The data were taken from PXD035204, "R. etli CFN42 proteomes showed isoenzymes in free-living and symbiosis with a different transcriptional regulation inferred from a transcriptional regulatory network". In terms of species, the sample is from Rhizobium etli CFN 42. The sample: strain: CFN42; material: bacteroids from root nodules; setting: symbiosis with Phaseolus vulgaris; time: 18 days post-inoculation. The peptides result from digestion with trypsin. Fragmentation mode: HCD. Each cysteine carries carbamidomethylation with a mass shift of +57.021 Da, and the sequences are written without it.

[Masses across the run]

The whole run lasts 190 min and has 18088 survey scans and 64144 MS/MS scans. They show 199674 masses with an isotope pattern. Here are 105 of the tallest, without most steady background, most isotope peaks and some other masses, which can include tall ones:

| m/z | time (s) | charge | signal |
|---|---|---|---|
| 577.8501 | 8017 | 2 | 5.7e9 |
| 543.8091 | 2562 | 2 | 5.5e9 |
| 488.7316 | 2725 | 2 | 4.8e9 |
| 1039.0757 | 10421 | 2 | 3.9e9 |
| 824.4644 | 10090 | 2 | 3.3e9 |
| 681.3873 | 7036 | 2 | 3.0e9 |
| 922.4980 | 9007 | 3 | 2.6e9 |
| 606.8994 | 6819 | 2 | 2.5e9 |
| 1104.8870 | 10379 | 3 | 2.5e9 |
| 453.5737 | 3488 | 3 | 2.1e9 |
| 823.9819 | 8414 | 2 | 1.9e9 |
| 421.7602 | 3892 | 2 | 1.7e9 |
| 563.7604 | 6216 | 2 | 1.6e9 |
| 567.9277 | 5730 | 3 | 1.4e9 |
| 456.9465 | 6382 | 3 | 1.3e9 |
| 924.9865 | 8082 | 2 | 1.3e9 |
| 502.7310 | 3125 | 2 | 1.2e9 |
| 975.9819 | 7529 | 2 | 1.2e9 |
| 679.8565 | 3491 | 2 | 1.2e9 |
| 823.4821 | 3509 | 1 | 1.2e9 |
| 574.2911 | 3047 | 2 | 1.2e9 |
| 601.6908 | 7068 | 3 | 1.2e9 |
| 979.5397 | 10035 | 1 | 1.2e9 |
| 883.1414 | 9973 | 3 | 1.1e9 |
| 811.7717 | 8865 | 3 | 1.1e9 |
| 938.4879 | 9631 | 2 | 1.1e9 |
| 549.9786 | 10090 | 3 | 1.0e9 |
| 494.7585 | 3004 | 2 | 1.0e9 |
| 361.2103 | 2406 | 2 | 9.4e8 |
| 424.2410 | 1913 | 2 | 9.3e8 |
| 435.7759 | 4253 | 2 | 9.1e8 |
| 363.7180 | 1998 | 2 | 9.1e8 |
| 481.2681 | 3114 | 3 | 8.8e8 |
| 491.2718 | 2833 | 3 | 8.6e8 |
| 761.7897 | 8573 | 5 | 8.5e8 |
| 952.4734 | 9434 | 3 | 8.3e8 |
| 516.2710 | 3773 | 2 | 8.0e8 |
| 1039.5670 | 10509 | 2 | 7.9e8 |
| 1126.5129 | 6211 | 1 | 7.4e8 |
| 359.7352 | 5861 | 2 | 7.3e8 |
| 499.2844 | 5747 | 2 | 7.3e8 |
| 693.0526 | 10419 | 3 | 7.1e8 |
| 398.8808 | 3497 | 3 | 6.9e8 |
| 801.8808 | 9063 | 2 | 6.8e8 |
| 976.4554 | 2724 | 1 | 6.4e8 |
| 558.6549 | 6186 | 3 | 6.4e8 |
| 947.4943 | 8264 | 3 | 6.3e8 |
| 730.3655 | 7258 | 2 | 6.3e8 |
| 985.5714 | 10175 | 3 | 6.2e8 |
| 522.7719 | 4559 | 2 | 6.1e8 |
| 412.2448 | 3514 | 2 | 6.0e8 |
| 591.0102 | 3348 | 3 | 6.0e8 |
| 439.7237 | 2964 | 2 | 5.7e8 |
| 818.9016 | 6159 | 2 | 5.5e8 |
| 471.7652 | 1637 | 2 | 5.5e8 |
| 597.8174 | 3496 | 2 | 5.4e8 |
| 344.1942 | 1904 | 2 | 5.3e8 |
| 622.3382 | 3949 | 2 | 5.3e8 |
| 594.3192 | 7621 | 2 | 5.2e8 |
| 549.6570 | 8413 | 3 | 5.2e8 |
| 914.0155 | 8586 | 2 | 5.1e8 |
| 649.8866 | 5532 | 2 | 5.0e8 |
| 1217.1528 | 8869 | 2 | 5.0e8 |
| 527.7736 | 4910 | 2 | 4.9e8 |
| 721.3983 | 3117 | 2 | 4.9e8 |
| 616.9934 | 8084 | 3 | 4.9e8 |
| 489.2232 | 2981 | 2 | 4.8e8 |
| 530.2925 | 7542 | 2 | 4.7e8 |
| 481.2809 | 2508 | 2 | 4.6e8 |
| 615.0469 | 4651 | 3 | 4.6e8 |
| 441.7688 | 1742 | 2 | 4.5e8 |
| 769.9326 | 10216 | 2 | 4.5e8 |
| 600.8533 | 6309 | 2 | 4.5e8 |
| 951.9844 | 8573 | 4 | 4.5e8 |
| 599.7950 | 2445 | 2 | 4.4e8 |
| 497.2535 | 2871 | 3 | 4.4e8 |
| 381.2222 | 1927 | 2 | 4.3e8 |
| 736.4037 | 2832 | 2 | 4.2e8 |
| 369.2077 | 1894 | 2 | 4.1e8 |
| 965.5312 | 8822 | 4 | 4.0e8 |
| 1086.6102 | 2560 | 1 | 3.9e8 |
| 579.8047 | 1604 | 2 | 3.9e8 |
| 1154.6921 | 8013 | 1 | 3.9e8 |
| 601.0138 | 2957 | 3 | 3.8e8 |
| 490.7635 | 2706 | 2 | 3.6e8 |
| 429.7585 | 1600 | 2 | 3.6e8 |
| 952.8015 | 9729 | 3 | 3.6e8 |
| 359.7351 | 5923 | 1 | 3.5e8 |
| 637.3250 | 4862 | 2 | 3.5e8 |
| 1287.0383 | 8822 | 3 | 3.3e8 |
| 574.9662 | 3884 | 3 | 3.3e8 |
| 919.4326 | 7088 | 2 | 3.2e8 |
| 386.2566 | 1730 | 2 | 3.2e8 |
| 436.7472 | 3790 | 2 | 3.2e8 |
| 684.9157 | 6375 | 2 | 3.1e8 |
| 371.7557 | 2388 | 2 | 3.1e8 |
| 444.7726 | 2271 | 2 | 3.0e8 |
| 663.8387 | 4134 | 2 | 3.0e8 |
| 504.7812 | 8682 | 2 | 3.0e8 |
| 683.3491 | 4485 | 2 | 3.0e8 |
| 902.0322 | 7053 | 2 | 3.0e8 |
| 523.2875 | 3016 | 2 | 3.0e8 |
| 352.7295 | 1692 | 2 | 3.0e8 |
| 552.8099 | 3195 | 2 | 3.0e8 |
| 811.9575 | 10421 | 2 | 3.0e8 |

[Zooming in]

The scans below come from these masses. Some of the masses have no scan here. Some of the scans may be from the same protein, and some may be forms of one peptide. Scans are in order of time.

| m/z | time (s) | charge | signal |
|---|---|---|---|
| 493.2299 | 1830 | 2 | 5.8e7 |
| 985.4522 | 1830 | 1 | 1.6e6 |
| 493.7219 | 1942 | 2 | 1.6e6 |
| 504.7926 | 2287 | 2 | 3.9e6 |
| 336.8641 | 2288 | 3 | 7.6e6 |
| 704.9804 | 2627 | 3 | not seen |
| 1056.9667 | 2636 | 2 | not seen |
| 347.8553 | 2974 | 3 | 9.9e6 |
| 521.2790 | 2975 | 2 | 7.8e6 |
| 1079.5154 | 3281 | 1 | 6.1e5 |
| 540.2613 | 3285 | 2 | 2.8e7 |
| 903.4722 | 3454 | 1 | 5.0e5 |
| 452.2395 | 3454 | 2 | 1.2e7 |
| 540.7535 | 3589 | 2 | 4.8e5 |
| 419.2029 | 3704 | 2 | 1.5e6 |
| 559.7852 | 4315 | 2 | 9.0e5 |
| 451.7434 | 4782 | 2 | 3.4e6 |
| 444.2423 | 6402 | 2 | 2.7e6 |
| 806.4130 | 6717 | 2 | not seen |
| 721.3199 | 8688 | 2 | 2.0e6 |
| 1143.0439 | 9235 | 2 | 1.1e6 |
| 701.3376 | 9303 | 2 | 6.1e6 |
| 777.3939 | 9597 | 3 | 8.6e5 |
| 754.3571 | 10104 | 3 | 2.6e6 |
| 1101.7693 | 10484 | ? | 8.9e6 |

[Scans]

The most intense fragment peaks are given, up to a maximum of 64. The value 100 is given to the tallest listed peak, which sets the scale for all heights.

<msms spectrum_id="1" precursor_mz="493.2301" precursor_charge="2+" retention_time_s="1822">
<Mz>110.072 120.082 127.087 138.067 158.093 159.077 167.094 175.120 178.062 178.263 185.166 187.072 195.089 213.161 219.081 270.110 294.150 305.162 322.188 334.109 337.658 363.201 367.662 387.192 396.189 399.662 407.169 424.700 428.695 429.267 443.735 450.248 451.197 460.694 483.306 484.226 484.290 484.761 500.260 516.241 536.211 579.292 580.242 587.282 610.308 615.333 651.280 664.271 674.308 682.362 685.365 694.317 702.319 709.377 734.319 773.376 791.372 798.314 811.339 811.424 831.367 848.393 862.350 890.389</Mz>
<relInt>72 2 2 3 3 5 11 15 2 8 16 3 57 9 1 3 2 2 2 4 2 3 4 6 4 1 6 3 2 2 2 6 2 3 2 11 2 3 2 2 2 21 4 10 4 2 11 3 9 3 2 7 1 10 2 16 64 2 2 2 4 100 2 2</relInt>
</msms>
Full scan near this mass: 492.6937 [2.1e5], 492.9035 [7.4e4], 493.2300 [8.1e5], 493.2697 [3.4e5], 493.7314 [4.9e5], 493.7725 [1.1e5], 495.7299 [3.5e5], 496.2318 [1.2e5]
Peptide call: HGPDEQFR, probability 0.99
Source protein: Hypothetical conserved protein (RHE_CH02625, Q2K6Y9)
Marked peaks: 848.393: y7, 110.072: immonium H, 791.372: y6, 195.089: b2, 579.292: y4, 175.120: y1, 167.094: a2, 484.226: precursor-H2O++, 694.317: y5, 450.248: y3, 407.169: b4, 396.189: y6++, 831.367: y7-NH3, 664.271: b6, 424.700: y7++, 158.093: y1-NH3, 270.110: GPD internal, 536.211: b5, 322.188: y2, 120.082: immonium F, 811.339: b7, 305.162: y2-NH3

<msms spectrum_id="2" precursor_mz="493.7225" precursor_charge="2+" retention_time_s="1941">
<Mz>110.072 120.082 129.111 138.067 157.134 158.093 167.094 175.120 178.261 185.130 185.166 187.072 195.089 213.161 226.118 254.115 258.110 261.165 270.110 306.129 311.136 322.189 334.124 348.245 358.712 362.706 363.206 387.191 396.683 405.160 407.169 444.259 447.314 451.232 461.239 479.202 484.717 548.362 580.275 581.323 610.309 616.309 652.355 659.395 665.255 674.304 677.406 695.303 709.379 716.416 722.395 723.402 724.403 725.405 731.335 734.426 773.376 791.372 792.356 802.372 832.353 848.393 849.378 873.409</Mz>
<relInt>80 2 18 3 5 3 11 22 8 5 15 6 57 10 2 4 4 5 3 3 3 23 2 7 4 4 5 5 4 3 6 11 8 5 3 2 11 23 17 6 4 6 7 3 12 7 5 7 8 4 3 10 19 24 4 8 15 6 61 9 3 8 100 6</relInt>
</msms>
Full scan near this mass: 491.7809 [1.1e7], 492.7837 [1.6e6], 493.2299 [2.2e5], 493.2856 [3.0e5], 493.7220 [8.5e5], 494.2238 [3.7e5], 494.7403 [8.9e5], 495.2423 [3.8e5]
Against scan 1, the neutral mass is about 0.98 Da heavier. The peaks in common include scan 1's b2, b4, y1 and y2. Moved by the same mass: scan 1's b6 to 665.255, y3 to 451.232, y4 to 580.275, y5 to 695.303, y6 to 792.356.
Peptide call: HGPDEQ[Deamidated]FR, probability 0.99
Source protein: Hypothetical conserved protein (RHE_CH02625, Q2K6Y9)
Marked peaks: 849.378: y7, 110.072: immonium H, 792.356: y6, 195.089: b2, 322.189: y2, 175.120: y1, 580.275: y4, 665.255: b6, 484.717: precursor-H2O++, 167.094: a2, 695.303: y5, 407.169: b4, 451.232: y3, 396.683: y6++, 158.093: y1-NH3, 832.353: y7-NH3, 270.110: GPD internal, 120.082: immonium F

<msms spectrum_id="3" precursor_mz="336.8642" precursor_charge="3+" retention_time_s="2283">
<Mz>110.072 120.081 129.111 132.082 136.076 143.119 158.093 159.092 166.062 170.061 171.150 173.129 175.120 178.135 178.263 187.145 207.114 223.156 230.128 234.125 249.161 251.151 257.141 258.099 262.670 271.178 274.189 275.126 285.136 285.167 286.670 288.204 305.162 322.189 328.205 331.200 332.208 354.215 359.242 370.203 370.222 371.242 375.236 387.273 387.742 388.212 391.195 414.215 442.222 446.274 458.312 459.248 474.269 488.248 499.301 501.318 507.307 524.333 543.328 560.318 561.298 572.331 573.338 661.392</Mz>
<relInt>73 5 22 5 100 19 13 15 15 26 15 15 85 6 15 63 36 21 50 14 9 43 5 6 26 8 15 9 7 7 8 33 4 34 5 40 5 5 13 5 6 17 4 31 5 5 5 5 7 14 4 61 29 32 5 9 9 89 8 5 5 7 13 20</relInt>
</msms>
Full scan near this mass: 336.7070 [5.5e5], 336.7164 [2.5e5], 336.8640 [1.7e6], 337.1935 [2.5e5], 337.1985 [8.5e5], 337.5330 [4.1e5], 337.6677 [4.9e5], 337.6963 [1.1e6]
Peptide call: AYLHHLVR, probability 0.99
Source protein: Queuine tRNA-ribosyltransferase (tgt, Q2K8D5)
Marked peaks: 136.076: immonium Y, 524.333: y4, 175.120: y1, 110.072: immonium H, 251.151: LH internal, 331.200: y5++, 207.114: a2, 387.273: y3, 262.670: y4++, 223.156: LH-CO internal, 661.392: y5, 274.189: y2, 234.125: b4-H2O++, 158.093: y1-NH3, 507.307: y4-NH3, 275.126: HH internal, 414.215: YLH internal, 387.742: y6++, 388.212: LHH internal

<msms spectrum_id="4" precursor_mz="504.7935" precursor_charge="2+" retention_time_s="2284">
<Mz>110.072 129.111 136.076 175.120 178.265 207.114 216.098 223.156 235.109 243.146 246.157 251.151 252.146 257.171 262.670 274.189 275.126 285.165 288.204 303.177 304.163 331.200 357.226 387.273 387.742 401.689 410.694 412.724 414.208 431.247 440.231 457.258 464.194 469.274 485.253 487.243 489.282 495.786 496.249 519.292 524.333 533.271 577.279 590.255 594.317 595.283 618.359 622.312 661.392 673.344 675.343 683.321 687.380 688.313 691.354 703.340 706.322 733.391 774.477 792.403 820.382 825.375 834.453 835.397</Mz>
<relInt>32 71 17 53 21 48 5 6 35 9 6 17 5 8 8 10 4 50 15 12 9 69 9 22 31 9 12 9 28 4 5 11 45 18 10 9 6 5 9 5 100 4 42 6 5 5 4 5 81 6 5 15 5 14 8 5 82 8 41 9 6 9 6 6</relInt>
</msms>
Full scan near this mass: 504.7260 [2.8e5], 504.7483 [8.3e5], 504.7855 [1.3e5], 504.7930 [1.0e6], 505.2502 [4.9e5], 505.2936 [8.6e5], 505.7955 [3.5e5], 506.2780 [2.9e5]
The same neutral mass as scan 3, in a different charge state and at about the same time. Shared peaks include scan 3's y1, y2, y3, y4, y4++, y5, y5++ and y6++.
Peptide call: AYLHHLVR, probability 0.99
Source protein: Queuine tRNA-ribosyltransferase (tgt, Q2K8D5)
Marked peaks: 524.333: y4, 661.392: y5, 331.200: y5++, 175.120: y1, 207.114: a2, 774.477: y6, 235.109: b2, 110.072: immonium H, 387.742: y6++, 387.273: y3, 469.274: y7++, 251.151: LH internal, 136.076: immonium Y, 457.258: a4, 274.189: y2, 485.253: b4, 262.670: y4++, 223.156: LH-CO internal, 594.317: a5, 622.312: b5, 495.786: precursor-H2O++, 275.126: HH internal

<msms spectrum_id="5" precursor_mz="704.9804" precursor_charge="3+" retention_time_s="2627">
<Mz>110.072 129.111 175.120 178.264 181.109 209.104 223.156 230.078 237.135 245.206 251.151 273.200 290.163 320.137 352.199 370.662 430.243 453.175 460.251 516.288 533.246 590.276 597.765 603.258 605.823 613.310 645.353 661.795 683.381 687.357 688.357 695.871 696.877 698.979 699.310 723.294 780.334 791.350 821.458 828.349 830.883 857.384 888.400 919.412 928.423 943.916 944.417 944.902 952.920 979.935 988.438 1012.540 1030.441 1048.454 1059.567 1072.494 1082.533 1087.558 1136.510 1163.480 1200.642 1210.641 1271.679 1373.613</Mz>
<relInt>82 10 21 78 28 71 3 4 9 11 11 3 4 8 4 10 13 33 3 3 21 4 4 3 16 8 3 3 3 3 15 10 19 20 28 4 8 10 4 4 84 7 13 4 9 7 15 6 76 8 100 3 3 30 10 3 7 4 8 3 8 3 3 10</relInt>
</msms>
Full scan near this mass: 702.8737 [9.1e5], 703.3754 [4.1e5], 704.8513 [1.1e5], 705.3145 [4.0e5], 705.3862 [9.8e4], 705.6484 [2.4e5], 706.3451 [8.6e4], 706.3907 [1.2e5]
Peptide call: HAEDMRPLDEQSNCPASR, probability 0.99
Source protein: Queuine tRNA-ribosyltransferase (tgt, Q2K8D5)
Marked peaks: 988.438: y17++, 830.883: y14++, 110.072: immonium H, 952.920: y16++, 209.104: b2, 453.175: b4, 1048.454: y9, 699.310: precursor-NH3+++, 181.109: a2, 175.120: y1, 533.246: b9++, 698.979: precursor-H2O+++, 944.417: y16-H2O++ isotope, 430.243: y4, 888.400: y15++, 370.662: b6++, 791.350: y7, 1373.613: y12, 320.137: b3-H2O, 943.916: y16-H2O++, 597.765: b10++, 919.412: y8, 723.294: b6-NH3, 590.276: y5, 661.795: b11++, 1030.441: y9-H2O, 1163.480: y10

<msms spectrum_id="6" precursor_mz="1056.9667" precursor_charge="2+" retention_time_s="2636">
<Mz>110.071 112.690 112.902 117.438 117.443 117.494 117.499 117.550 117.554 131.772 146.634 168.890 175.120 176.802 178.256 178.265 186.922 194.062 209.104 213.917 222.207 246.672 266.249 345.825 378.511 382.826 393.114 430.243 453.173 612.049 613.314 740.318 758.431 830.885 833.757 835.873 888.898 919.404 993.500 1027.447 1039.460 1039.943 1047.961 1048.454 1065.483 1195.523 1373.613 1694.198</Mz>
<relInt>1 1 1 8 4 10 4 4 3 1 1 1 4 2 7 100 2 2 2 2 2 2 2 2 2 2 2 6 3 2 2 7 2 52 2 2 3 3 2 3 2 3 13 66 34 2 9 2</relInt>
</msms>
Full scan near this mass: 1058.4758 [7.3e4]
The same neutral mass as scan 5, in a different charge state and at about the same time. Recurring here: scan 5's b2, b4, y1, y4, y8, y9, y12 and y14++.
Peptide call: HAEDMRPLDEQSNCPASR, probability 0.90
Source protein: Queuine tRNA-ribosyltransferase (tgt, Q2K8D5)
Marked peaks: 1048.454: y9, 830.885: y14++, 1065.483: b9, 1047.961: precursor-H2O++, 1373.613: y12, 740.318: b6, 430.243: y4, 175.120: y1, 453.173: b4, 919.404: y8, 209.104: b2, 110.071: immonium H

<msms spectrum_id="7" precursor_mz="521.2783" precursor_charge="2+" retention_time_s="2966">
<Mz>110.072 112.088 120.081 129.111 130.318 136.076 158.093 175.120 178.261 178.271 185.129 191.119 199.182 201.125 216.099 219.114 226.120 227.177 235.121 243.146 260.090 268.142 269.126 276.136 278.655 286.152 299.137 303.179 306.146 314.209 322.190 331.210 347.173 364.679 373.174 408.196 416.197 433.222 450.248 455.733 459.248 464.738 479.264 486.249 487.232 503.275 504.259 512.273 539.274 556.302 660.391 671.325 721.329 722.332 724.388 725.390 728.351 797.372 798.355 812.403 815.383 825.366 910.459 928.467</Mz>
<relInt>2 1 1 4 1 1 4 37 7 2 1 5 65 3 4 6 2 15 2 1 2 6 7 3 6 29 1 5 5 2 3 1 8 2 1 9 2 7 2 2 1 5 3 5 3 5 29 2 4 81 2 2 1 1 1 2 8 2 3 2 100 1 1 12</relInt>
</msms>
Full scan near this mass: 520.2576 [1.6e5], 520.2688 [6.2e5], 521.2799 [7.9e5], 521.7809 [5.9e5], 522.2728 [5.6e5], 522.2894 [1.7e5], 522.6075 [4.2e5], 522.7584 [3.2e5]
Peptide call: IISGDPHFR, probability 0.99
Source protein: Hypothetical conserved protein (RHE_CH01583, Q2K9V1)
Marked peaks: 815.383: y7, 556.302: y4, 199.182: a2, 175.120: y1, 227.177: b2, 928.467: y8, 408.196: y7++, 728.351: y6, 278.655: y4++, 464.738: y8++, 158.093: y1-NH3, 539.274: y4-NH3, 798.355: y7-NH3, 201.125: IS internal, 322.190: y2, 110.072: immonium H, 260.090: SGD internal, 671.325: y5, 235.121: PH internal, 314.209: b3, 797.372: y7-H2O, 512.273: precursor-H2O++, 455.733: y8-H2O++, 364.679: y6++, 112.088: immonium R-NH3, 120.081: immonium F, 373.174: ISGD internal, 459.248: y3, 910.459: y8-H2O

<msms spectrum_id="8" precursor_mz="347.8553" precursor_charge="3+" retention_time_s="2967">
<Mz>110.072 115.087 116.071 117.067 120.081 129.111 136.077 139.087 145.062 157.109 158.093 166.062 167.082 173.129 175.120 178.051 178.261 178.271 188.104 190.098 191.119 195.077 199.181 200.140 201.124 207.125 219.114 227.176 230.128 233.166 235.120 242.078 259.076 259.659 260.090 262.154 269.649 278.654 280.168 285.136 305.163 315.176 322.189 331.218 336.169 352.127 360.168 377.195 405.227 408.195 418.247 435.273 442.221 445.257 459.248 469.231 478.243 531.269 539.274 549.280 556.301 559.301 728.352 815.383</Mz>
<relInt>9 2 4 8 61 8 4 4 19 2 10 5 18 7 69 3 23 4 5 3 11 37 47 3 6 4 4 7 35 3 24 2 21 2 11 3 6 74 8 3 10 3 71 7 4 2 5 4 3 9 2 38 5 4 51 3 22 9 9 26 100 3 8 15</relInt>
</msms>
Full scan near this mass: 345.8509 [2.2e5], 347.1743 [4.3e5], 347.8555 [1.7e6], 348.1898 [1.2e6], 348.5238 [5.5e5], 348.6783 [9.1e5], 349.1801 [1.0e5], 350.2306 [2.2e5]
Same neutral mass as scan 7, at another charge and at about the same time. Shared peaks include scan 7's y1, y2, y3, y4, y4++, y6, y7 and y7++.
Peptide call: IISGDPHFR, probability 0.99
Source protein: Hypothetical conserved protein (RHE_CH01583, Q2K9V1)
Marked peaks: 556.301: y4, 278.654: y4++, 322.189: y2, 175.120: y1, 120.081: immonium F, 459.248: y3, 199.181: a2, 230.128: y3++, 235.120: PH internal, 145.062: SG internal, 815.383: y7, 260.090: SGD internal, 305.163: y2-NH3, 158.093: y1-NH3, 539.274: y4-NH3, 408.195: y7++, 110.072: immonium H, 117.067: SG-CO internal, 728.352: y6, 173.129: IS-CO internal, 227.176: b2, 201.124: IS internal, 442.221: y3-NH3, 207.125: PH-CO internal, 336.169: y5++, 285.136: HF internal, 242.078: SGD-H2O internal, 157.109: y1-H2O

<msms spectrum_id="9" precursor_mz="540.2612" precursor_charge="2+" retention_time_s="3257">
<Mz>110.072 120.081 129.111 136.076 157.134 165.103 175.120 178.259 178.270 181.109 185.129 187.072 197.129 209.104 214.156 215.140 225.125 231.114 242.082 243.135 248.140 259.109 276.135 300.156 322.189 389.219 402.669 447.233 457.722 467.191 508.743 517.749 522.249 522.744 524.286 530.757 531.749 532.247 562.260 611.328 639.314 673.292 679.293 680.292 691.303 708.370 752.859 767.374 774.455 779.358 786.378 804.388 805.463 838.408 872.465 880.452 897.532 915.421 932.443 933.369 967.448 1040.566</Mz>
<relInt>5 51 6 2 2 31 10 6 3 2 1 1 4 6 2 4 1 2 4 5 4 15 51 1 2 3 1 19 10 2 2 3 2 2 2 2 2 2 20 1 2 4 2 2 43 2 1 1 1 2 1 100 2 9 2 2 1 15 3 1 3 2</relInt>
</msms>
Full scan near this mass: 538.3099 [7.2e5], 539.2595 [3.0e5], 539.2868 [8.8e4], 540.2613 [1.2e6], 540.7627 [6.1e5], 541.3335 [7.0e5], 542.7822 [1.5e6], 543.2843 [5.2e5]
Peptide call: FQIEDGNTR, probability 0.99
Source protein: Hypothetical conserved protein (RHE_CH02625, Q2K6Y9)
Marked peaks: 804.388: y7, 276.135: b2, 120.081: immonium F, 691.303: y6, 562.260: y5, 447.233: y4, 915.421: y8-NH3, 259.109: b2-NH3, 457.722: y8-H2O++, 175.120: y1, 243.135: IE internal, 215.140: IE-CO internal, 673.292: b6-NH3, 248.140: a2, 389.219: b3, 932.443: y8, 532.247: precursor-NH3++ isotope, 531.749: precursor-NH3++, 786.378: y7-H2O, 225.125: IE-H2O internal

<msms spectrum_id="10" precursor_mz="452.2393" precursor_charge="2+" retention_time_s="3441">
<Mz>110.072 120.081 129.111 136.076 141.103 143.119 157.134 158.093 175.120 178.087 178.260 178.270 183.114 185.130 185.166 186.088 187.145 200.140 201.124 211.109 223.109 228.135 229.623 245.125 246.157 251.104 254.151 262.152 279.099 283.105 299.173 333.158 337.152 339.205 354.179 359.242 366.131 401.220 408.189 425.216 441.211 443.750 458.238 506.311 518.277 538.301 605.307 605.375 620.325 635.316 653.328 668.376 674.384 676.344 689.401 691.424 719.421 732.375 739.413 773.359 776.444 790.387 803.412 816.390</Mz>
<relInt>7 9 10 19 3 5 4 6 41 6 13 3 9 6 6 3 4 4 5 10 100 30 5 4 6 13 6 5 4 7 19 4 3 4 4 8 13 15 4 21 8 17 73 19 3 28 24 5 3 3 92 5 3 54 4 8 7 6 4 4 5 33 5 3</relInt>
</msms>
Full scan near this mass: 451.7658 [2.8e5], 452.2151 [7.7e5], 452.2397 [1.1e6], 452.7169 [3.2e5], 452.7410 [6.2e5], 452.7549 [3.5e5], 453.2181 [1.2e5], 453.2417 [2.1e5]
Peptide call: INAFPADR, probability 0.99
Source protein: Hypothetical conserved protein (RHE_CH01929, Q2K8X1)
Marked peaks: 458.238: y4, 676.344: y6, 175.120: y1, 790.387: y7, 228.135: b2, 605.307: y5, 299.173: b3, 211.109: b2-NH3, 120.081: immonium F, 441.211: y4-NH3, 158.093: y1-NH3, 229.623: y4++, 200.140: a2, 333.158: NAF internal, 773.359: y7-NH3
Likely co-fragmented peptide: SYDIYSR (2+, m/z 452.22): 251.104: b2, 262.152: y2, 366.131: b3, 425.216: y3, 538.301: y4, 653.328: y5, 816.390: y6

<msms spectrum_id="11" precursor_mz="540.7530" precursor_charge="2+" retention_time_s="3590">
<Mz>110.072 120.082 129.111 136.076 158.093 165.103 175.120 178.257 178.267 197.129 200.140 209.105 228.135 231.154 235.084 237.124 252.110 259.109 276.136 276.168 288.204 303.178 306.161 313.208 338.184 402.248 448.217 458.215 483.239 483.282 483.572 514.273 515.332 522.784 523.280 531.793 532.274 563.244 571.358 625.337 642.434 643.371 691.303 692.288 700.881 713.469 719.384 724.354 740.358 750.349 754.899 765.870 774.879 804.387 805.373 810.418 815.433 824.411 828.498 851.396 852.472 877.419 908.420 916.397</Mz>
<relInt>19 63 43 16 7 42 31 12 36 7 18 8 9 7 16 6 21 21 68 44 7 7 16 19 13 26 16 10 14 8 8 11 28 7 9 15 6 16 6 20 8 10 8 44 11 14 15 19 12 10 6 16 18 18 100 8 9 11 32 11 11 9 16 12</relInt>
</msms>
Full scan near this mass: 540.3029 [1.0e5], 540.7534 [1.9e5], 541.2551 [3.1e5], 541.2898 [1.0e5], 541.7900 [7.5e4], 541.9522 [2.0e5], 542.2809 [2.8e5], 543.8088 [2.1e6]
Relative to scan 9, this peptide measures about 0.98 Da heavier. The peaks in common include that scan's b2 and y1. Moved by the same mass: that scan's y4 to 448.217, y5 to 563.244, y6 to 692.288, y7 to 805.373.
Peptide call: FQIEDGN[Deamidated]TR, probability 0.99
Source protein: Hypothetical conserved protein (RHE_CH02625, Q2K6Y9)
Marked peaks: 805.373: y7, 276.136: b2, 120.082: immonium F, 692.288: y6, 276.168: y2, 175.120: y1, 259.109: b2-NH3, 448.217: y4, 563.244: y5, 916.397: y8-NH3, 458.215: y8-H2O++, 158.093: y1-NH3

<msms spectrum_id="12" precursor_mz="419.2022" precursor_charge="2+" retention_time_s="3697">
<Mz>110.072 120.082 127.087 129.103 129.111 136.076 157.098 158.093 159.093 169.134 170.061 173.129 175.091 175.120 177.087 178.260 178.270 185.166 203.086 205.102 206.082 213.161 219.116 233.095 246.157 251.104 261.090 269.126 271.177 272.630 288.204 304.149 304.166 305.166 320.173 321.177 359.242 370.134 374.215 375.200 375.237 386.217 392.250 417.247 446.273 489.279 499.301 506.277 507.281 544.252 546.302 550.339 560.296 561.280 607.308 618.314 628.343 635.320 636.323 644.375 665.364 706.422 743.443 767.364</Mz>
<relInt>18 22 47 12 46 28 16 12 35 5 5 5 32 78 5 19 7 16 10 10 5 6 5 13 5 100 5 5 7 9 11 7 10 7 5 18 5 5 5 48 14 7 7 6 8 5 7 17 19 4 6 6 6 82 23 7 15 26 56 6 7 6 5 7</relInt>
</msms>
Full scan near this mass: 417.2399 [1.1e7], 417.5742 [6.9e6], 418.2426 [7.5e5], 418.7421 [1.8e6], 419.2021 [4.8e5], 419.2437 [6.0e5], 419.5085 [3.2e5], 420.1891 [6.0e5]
Peptide call: AMEMSLR, probability 0.98
Source protein: Queuine tRNA-ribosyltransferase (tgt, Q2K8D5)
Marked peaks: 175.120: y1, 175.091: a2, 635.320: y5, 506.277: y4, 375.237: y3, 158.093: y1-NH3, 288.204: y2, 203.086: b2, 271.177: y2-NH3

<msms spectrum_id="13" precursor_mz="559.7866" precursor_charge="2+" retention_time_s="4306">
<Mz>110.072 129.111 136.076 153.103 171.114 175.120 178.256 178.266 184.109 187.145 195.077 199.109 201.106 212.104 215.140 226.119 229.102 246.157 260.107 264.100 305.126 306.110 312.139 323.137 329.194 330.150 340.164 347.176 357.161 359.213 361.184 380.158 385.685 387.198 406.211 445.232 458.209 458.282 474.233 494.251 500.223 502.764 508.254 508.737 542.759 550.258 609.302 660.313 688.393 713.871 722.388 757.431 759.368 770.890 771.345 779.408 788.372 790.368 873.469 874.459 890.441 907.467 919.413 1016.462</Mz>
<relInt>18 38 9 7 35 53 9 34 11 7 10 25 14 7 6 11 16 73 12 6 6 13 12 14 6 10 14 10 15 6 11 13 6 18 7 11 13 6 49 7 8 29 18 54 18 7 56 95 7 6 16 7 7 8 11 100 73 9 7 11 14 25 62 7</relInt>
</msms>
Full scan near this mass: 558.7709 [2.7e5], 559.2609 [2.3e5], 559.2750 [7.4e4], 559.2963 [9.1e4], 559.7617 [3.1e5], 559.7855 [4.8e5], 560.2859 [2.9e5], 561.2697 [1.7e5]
Peptide call: NPQGITFDAR, probability 0.99
Source protein: Glucose dehydrogenase B protein (RHE_CH03002, Q2K5W7)
Marked peaks: 779.408: y7, 246.157: y2, 609.302: y5, 175.120: y1, 502.764: y9++, 907.467: y8, 508.254: y4, 722.388: y6, 340.164: b3, 890.441: y8-NH3, 323.137: b3-NH3, 380.158: b4-NH3, 184.109: a2, 445.232: y8-H2O++, 361.184: y3, 195.077: b2-NH3, 212.104: b2, 494.251: y9-NH3++
Likely co-fragmented peptide: TPMQWSPDR (2+, m/z 559.26): 199.109: b2, 330.150: b3, 387.198: y3, 458.209: b4, 474.233: y4, 660.313: y5, 788.372: y6, 919.413: y7, 1016.462: y8

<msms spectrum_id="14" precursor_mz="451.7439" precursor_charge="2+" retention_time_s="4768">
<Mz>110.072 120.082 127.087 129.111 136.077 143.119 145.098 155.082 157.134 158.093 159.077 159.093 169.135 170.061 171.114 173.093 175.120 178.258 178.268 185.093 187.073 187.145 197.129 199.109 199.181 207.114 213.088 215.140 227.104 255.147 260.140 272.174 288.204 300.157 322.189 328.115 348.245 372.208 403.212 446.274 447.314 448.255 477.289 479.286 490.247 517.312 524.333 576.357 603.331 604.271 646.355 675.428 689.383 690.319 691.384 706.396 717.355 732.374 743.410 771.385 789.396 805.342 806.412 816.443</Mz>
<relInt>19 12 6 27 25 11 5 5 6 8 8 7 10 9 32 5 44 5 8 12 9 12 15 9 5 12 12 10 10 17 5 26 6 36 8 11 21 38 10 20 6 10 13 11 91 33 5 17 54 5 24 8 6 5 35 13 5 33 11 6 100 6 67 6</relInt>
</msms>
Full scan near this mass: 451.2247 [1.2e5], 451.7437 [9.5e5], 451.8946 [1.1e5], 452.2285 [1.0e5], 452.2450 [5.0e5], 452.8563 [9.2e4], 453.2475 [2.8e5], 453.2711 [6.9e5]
Peptide call: LGEISMPR, probability 0.99
Source protein: Queuine tRNA-ribosyltransferase (tgt, Q2K8D5)
Marked peaks: 789.396: y7, 490.247: y4, 603.331: y5, 175.120: y1, 300.157: b3, 732.374: y6, 171.114: b2, 272.174: y2, 255.147: y2-NH3, 143.119: a2, 403.212: y3, 187.073: GE internal, 159.077: GE-CO internal, 158.093: y1-NH3, 771.385: y7-H2O

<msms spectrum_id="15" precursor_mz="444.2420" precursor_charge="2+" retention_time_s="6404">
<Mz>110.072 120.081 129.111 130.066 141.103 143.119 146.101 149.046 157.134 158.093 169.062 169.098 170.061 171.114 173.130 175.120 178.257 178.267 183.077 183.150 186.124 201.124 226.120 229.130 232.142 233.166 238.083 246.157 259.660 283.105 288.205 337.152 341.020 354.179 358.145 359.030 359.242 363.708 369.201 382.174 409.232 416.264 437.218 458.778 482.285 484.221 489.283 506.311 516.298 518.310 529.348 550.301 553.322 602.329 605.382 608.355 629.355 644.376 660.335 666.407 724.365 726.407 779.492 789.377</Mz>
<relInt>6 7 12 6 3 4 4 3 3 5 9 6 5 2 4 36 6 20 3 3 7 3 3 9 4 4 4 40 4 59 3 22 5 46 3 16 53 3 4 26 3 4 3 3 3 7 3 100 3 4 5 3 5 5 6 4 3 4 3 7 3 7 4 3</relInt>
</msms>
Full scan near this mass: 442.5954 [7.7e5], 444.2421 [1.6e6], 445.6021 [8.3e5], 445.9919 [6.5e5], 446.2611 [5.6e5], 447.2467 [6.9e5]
Peptide call: [Gln->pyro-Glu]-QGNVFIAR, probability 0.99
Source protein: Hypothetical conserved protein (RHE_CH01929, Q2K8X1)
Marked peaks: 506.311: y4, 283.105: b3, 359.242: y3, 354.179: a4, 246.157: y2, 175.120: y1, 382.174: b4, 169.062: b2, 229.130: y2-NH3, 120.081: immonium F, 605.382: y5, 158.093: y1-NH3, 489.283: y4-NH3
Likely co-fragmented peptide: LGIEHLLALGHR (3+, m/z 443.60): 171.114: b2, 369.201: y3, 482.285: y4, 550.301: b5, 553.322: y5, 666.407: y6, 779.492: y7

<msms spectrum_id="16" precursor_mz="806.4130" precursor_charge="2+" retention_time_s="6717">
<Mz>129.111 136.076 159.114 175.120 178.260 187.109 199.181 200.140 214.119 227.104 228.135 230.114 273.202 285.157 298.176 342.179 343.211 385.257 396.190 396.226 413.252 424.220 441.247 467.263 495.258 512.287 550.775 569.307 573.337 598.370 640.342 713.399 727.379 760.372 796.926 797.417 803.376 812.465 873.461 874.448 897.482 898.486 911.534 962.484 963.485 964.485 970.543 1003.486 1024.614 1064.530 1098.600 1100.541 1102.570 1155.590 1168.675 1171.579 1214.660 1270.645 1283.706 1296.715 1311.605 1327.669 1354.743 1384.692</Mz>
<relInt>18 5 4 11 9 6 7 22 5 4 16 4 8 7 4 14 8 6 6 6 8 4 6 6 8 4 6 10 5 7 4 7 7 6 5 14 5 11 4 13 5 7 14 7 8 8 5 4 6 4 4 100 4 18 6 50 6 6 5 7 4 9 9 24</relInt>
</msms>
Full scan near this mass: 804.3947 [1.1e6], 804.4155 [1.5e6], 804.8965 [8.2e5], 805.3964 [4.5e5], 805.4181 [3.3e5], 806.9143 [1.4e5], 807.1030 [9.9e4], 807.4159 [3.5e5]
Peptide call: NLGGVAPEFSAPEPAR, probability 0.99
Source protein: Hypothetical conserved protein (RHE_CH01583, Q2K9V1)
Marked peaks: 1100.541: y10, 1171.579: y11, 1384.692: y14, 200.140: a2, 228.135: b2, 342.179: b4, 874.448: y8, 175.120: y1, 569.307: y5, 1327.669: y13, 495.258: b6-NH3, 413.252: a5, 343.211: y3, 727.379: y7, 285.157: b3, 1270.645: y12, 550.775: y10++, 441.247: b5, 214.119: GGV internal, 424.220: b5-NH3, 512.287: b6, 1003.486: y9, 227.104: PE internal, 640.342: y6

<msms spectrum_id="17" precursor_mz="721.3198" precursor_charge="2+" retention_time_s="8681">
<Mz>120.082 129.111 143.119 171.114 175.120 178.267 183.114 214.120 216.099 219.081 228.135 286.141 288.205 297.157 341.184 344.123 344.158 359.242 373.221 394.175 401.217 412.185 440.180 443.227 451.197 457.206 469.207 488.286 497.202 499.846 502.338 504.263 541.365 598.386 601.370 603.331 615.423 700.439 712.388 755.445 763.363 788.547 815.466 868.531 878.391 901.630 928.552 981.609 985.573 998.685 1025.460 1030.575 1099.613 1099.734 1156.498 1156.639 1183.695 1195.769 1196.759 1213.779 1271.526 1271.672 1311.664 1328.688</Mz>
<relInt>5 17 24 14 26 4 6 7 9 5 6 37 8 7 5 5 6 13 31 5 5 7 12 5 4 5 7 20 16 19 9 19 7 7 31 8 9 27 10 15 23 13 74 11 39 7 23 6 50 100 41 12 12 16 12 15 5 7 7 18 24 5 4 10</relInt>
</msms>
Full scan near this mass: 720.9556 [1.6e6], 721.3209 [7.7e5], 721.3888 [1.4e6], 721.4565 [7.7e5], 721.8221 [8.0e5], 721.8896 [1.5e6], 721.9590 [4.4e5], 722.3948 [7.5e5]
Peptide call: GIDMFDCVMPTR, probability 0.99
Source protein: Queuine tRNA-ribosyltransferase (tgt, Q2K8D5)
Marked peaks: 1025.460: y8, 878.391: y7, 286.141: b3, 373.221: y3, 175.120: y1, 143.119: a2, 1271.526: y10, 763.363: y6, 504.263: y4, 171.114: b2, 1156.498: y9, 603.331: y5, 120.082: immonium F
Likely co-fragmented peptide: LGDGNGLDVIEAIR (2+, m/z 721.39): 288.205: y2, 359.242: y3, 457.206: b5, 488.286: y4, 601.370: y5, 700.439: y6, 815.466: y7, 928.552: y8, 985.573: y9, 1099.613: y10, 1156.639: y11, 1271.672: y12, 1328.688: y13

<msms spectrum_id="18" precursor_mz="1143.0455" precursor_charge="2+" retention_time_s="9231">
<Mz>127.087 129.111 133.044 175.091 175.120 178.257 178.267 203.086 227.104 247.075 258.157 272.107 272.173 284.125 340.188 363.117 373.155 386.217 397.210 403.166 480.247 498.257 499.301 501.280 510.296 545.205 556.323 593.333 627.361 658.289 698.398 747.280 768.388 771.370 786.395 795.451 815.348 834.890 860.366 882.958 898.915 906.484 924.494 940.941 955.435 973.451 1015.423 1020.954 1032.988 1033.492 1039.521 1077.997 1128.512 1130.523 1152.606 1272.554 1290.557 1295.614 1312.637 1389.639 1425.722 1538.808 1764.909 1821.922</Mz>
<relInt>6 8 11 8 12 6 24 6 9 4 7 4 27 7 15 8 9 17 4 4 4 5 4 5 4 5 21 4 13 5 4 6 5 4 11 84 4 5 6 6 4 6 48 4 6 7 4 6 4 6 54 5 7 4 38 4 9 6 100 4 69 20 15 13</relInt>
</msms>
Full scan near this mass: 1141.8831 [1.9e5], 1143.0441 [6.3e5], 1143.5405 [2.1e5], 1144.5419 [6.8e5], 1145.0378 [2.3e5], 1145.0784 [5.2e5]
Peptide call: AMCTGPELLCLDEPAAGLNPR, probability 0.99
Source protein: Amino acid ABC transporter, ATP-binding protein (braF, Q2K4Z9)
Marked peaks: 1312.637: y12, 795.451: y8, 1425.722: y13, 1039.521: y10, 924.494: y9, 1152.606: y11, 272.173: y2, 556.323: y5, 1538.808: y14, 386.217: y3, 340.188: PEL internal, 1764.909: y16, 627.361: y6, 1821.922: y17, 175.120: y1, 133.044: immonium C(cam), 227.104: PE internal, 363.117: b3, 175.091: a2, 973.451: b9, 284.125: GPE internal, 955.435: b9-H2O, 1033.492: y19-NH3++, 747.280: b7, 882.958: y16++, 1295.614: y12-NH3, 860.366: b8, 203.086: b2, 906.484: y9-H2O, 397.210: GPEL internal, 499.301: y4, 698.398: y7

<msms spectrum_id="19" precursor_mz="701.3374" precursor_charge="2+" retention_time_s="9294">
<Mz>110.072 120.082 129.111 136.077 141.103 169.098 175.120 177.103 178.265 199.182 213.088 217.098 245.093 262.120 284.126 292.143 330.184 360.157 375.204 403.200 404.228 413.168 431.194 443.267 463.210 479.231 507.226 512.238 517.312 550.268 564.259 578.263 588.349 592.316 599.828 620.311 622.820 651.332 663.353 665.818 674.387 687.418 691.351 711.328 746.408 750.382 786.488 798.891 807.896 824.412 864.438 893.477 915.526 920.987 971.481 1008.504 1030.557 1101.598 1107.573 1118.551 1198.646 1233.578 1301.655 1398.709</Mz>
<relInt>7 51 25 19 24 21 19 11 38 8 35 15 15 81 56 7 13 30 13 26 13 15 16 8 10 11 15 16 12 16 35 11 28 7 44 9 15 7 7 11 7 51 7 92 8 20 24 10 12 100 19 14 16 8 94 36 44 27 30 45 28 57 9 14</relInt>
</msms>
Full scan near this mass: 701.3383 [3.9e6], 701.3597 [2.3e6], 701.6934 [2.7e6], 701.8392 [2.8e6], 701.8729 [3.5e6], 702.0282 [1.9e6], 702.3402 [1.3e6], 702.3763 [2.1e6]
Peptide call: APDFFLFTCQR, probability 0.99
Source protein: Hypothetical conserved protein (RHE_CH01929, Q2K8X1)
Marked peaks: 824.412: y6, 971.481: y7, 711.328: y5, 1233.578: y9, 284.126: b3, 120.082: immonium F, 1118.551: y8, 564.259: y4, 213.088: PD internal, 360.157: PDF internal, 403.200: a4, 141.103: a2, 169.098: b2, 175.120: y1, 550.268: a5, 431.194: b4, 507.226: PDFF internal, 665.818: y10++, 578.263: b5, 463.210: y3, 620.311: PDFFL internal, 691.351: b6, 663.353: a6
Likely co-fragmented peptide: GFPADEVVALASAR (2+, m/z 701.87): 404.228: y4, 517.312: y5, 588.349: y6, 687.418: y7, 786.488: y8, 915.526: y9, 1030.557: y10, 1101.598: y11, 1198.646: y12

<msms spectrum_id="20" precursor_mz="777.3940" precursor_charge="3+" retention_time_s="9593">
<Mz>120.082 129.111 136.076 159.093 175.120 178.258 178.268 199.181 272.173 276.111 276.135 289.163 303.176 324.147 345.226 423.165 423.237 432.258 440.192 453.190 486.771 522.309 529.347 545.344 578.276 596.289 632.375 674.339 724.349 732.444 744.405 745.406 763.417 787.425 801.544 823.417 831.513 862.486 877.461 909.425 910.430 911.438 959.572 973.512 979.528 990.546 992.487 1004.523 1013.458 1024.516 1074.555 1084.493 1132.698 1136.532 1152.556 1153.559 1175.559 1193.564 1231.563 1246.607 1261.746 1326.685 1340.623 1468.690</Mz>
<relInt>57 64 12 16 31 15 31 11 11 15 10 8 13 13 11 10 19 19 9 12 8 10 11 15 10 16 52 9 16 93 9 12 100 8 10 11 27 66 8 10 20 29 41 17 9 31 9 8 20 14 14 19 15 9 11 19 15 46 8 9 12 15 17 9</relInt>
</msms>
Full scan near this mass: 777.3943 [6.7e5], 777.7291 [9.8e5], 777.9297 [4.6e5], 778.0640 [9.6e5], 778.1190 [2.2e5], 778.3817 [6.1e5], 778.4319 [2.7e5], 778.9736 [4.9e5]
Peptide call: WEHPILTDSGGFQVMSLSGLR, probability 0.99
Source protein: Queuine tRNA-ribosyltransferase (tgt, Q2K8D5)
Marked peaks: 763.417: y7, 862.486: y8, 120.082: immonium F, 632.375: y6, 1193.564: b11, 990.546: y9, 175.120: y1, 423.237: y8-NH3++, 432.258: y4, 973.512: y9-NH3, 1340.623: b12, 159.093: immonium W, 1175.559: b11-H2O, 545.344: y5, 745.406: y7-H2O, 453.190: b3, 345.226: y3, 276.135: FQ internal, 1468.690: b13, 992.487: b8, 1136.532: b10, 877.461: b7, 486.771: y9-H2O++

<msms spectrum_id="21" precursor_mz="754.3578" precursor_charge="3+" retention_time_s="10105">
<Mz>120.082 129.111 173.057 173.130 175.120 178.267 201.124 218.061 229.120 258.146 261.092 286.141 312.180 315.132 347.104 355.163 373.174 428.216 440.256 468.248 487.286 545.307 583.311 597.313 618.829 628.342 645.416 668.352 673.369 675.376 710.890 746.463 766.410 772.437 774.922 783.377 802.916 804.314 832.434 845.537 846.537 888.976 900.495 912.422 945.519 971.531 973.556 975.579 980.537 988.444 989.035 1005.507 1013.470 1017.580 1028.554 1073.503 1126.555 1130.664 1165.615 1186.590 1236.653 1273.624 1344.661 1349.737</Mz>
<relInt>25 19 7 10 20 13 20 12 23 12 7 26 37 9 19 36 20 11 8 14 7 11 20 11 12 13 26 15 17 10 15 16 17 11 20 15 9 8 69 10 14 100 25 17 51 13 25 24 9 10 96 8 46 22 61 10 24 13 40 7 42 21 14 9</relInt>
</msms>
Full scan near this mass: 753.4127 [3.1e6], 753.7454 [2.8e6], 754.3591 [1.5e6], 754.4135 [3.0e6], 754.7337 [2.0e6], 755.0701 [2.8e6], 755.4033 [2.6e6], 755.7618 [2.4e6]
Peptide call: CGEEGLSALAFLTEDAGLDHR, probability 0.99
Source protein: Hypothetical conserved protein (RHE_CH01929, Q2K8X1)
Marked peaks: 1013.470: y9, 312.180: y2, 286.141: GLD internal, 120.082: immonium F, 1126.555: y10, 1273.624: y11, 175.120: y1, 347.104: b3, 912.422: y8, 668.352: y6, 783.377: y7, 1344.661: y12, 258.146: GLS internal, 218.061: b2, 597.313: y5, 988.444: b10

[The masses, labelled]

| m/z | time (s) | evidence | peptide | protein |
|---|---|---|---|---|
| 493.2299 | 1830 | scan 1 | HGPDEQFR | Hypothetical conserved protein (Q2K6Y9) |
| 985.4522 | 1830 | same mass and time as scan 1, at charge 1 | HGPDEQFR | Hypothetical conserved protein (Q2K6Y9) |
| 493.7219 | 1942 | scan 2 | HGPDEQ[Deamidated]FR | Hypothetical conserved protein (Q2K6Y9) |
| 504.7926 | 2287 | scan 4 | AYLHHLVR | tgt |
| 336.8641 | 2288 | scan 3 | AYLHHLVR | tgt |
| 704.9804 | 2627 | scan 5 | HAEDMRPLDEQSNCPASR | tgt |
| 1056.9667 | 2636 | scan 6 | HAEDMRPLDEQSNCPASR | tgt |
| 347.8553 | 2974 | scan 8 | IISGDPHFR | Hypothetical conserved protein (Q2K9V1) |
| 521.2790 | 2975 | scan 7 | IISGDPHFR | Hypothetical conserved protein (Q2K9V1) |
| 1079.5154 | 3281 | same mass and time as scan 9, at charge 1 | FQIEDGNTR | Hypothetical conserved protein (Q2K6Y9) |
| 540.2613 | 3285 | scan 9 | FQIEDGNTR | Hypothetical conserved protein (Q2K6Y9) |
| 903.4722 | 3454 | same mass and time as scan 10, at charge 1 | INAFPADR | Hypothetical conserved protein (Q2K8X1) |
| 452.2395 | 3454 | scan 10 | INAFPADR | Hypothetical conserved protein (Q2K8X1) |
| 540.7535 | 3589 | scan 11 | FQIEDGN[Deamidated]TR | Hypothetical conserved protein (Q2K6Y9) |
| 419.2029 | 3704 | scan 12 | AMEMSLR | tgt |
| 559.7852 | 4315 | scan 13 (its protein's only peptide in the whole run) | NPQGITFDAR | Glucose dehydrogenase B protein (Q2K5W7) (rests on one peptide) |
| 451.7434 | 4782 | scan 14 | LGEISMPR | tgt |
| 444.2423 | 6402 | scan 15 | [Gln->pyro-Glu]-QGNVFIAR | Hypothetical conserved protein (Q2K8X1) |
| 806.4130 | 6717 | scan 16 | NLGGVAPEFSAPEPAR | Hypothetical conserved protein (Q2K9V1) |
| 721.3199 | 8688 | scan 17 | GIDMFDCVMPTR | tgt |
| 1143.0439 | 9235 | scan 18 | AMCTGPELLCLDEPAAGLNPR | braF |
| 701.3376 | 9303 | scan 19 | APDFFLFTCQR | Hypothetical conserved protein (Q2K8X1) |
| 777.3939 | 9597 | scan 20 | WEHPILTDSGGFQVMSLSGLR | tgt |
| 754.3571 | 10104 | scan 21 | CGEEGLSALAFLTEDAGLDHR | Hypothetical conserved protein (Q2K8X1) |
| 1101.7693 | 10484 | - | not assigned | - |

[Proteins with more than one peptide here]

- Scans 1, 2, 9 and 11: 2 peptides of Hypothetical conserved protein (RHE_CH02625, Q2K6Y9). These scans cover residues 54-61 and 94-102 of its 131 residues.
- Scans 3, 4, 5, 6, 12, 14, 17 and 20: 6 peptides of Queuine tRNA-ribosyltransferase (tgt, Q2K8D5). These scans cover residues 18-25, 86-106, 162-168, 262-273, 294-311 and 316-323 of its 376 residues.
- Scans 7, 8 and 16: 2 peptides of Hypothetical conserved protein (RHE_CH01583, Q2K9V1). These scans cover residues 7-31 of its 113 residues.
- Scans 10, 15, 19 and 21: 4 peptides of Hypothetical conserved protein (RHE_CH01929, Q2K8X1). These scans cover residues 75-82, 90-110 and 151-169 of its 298 residues.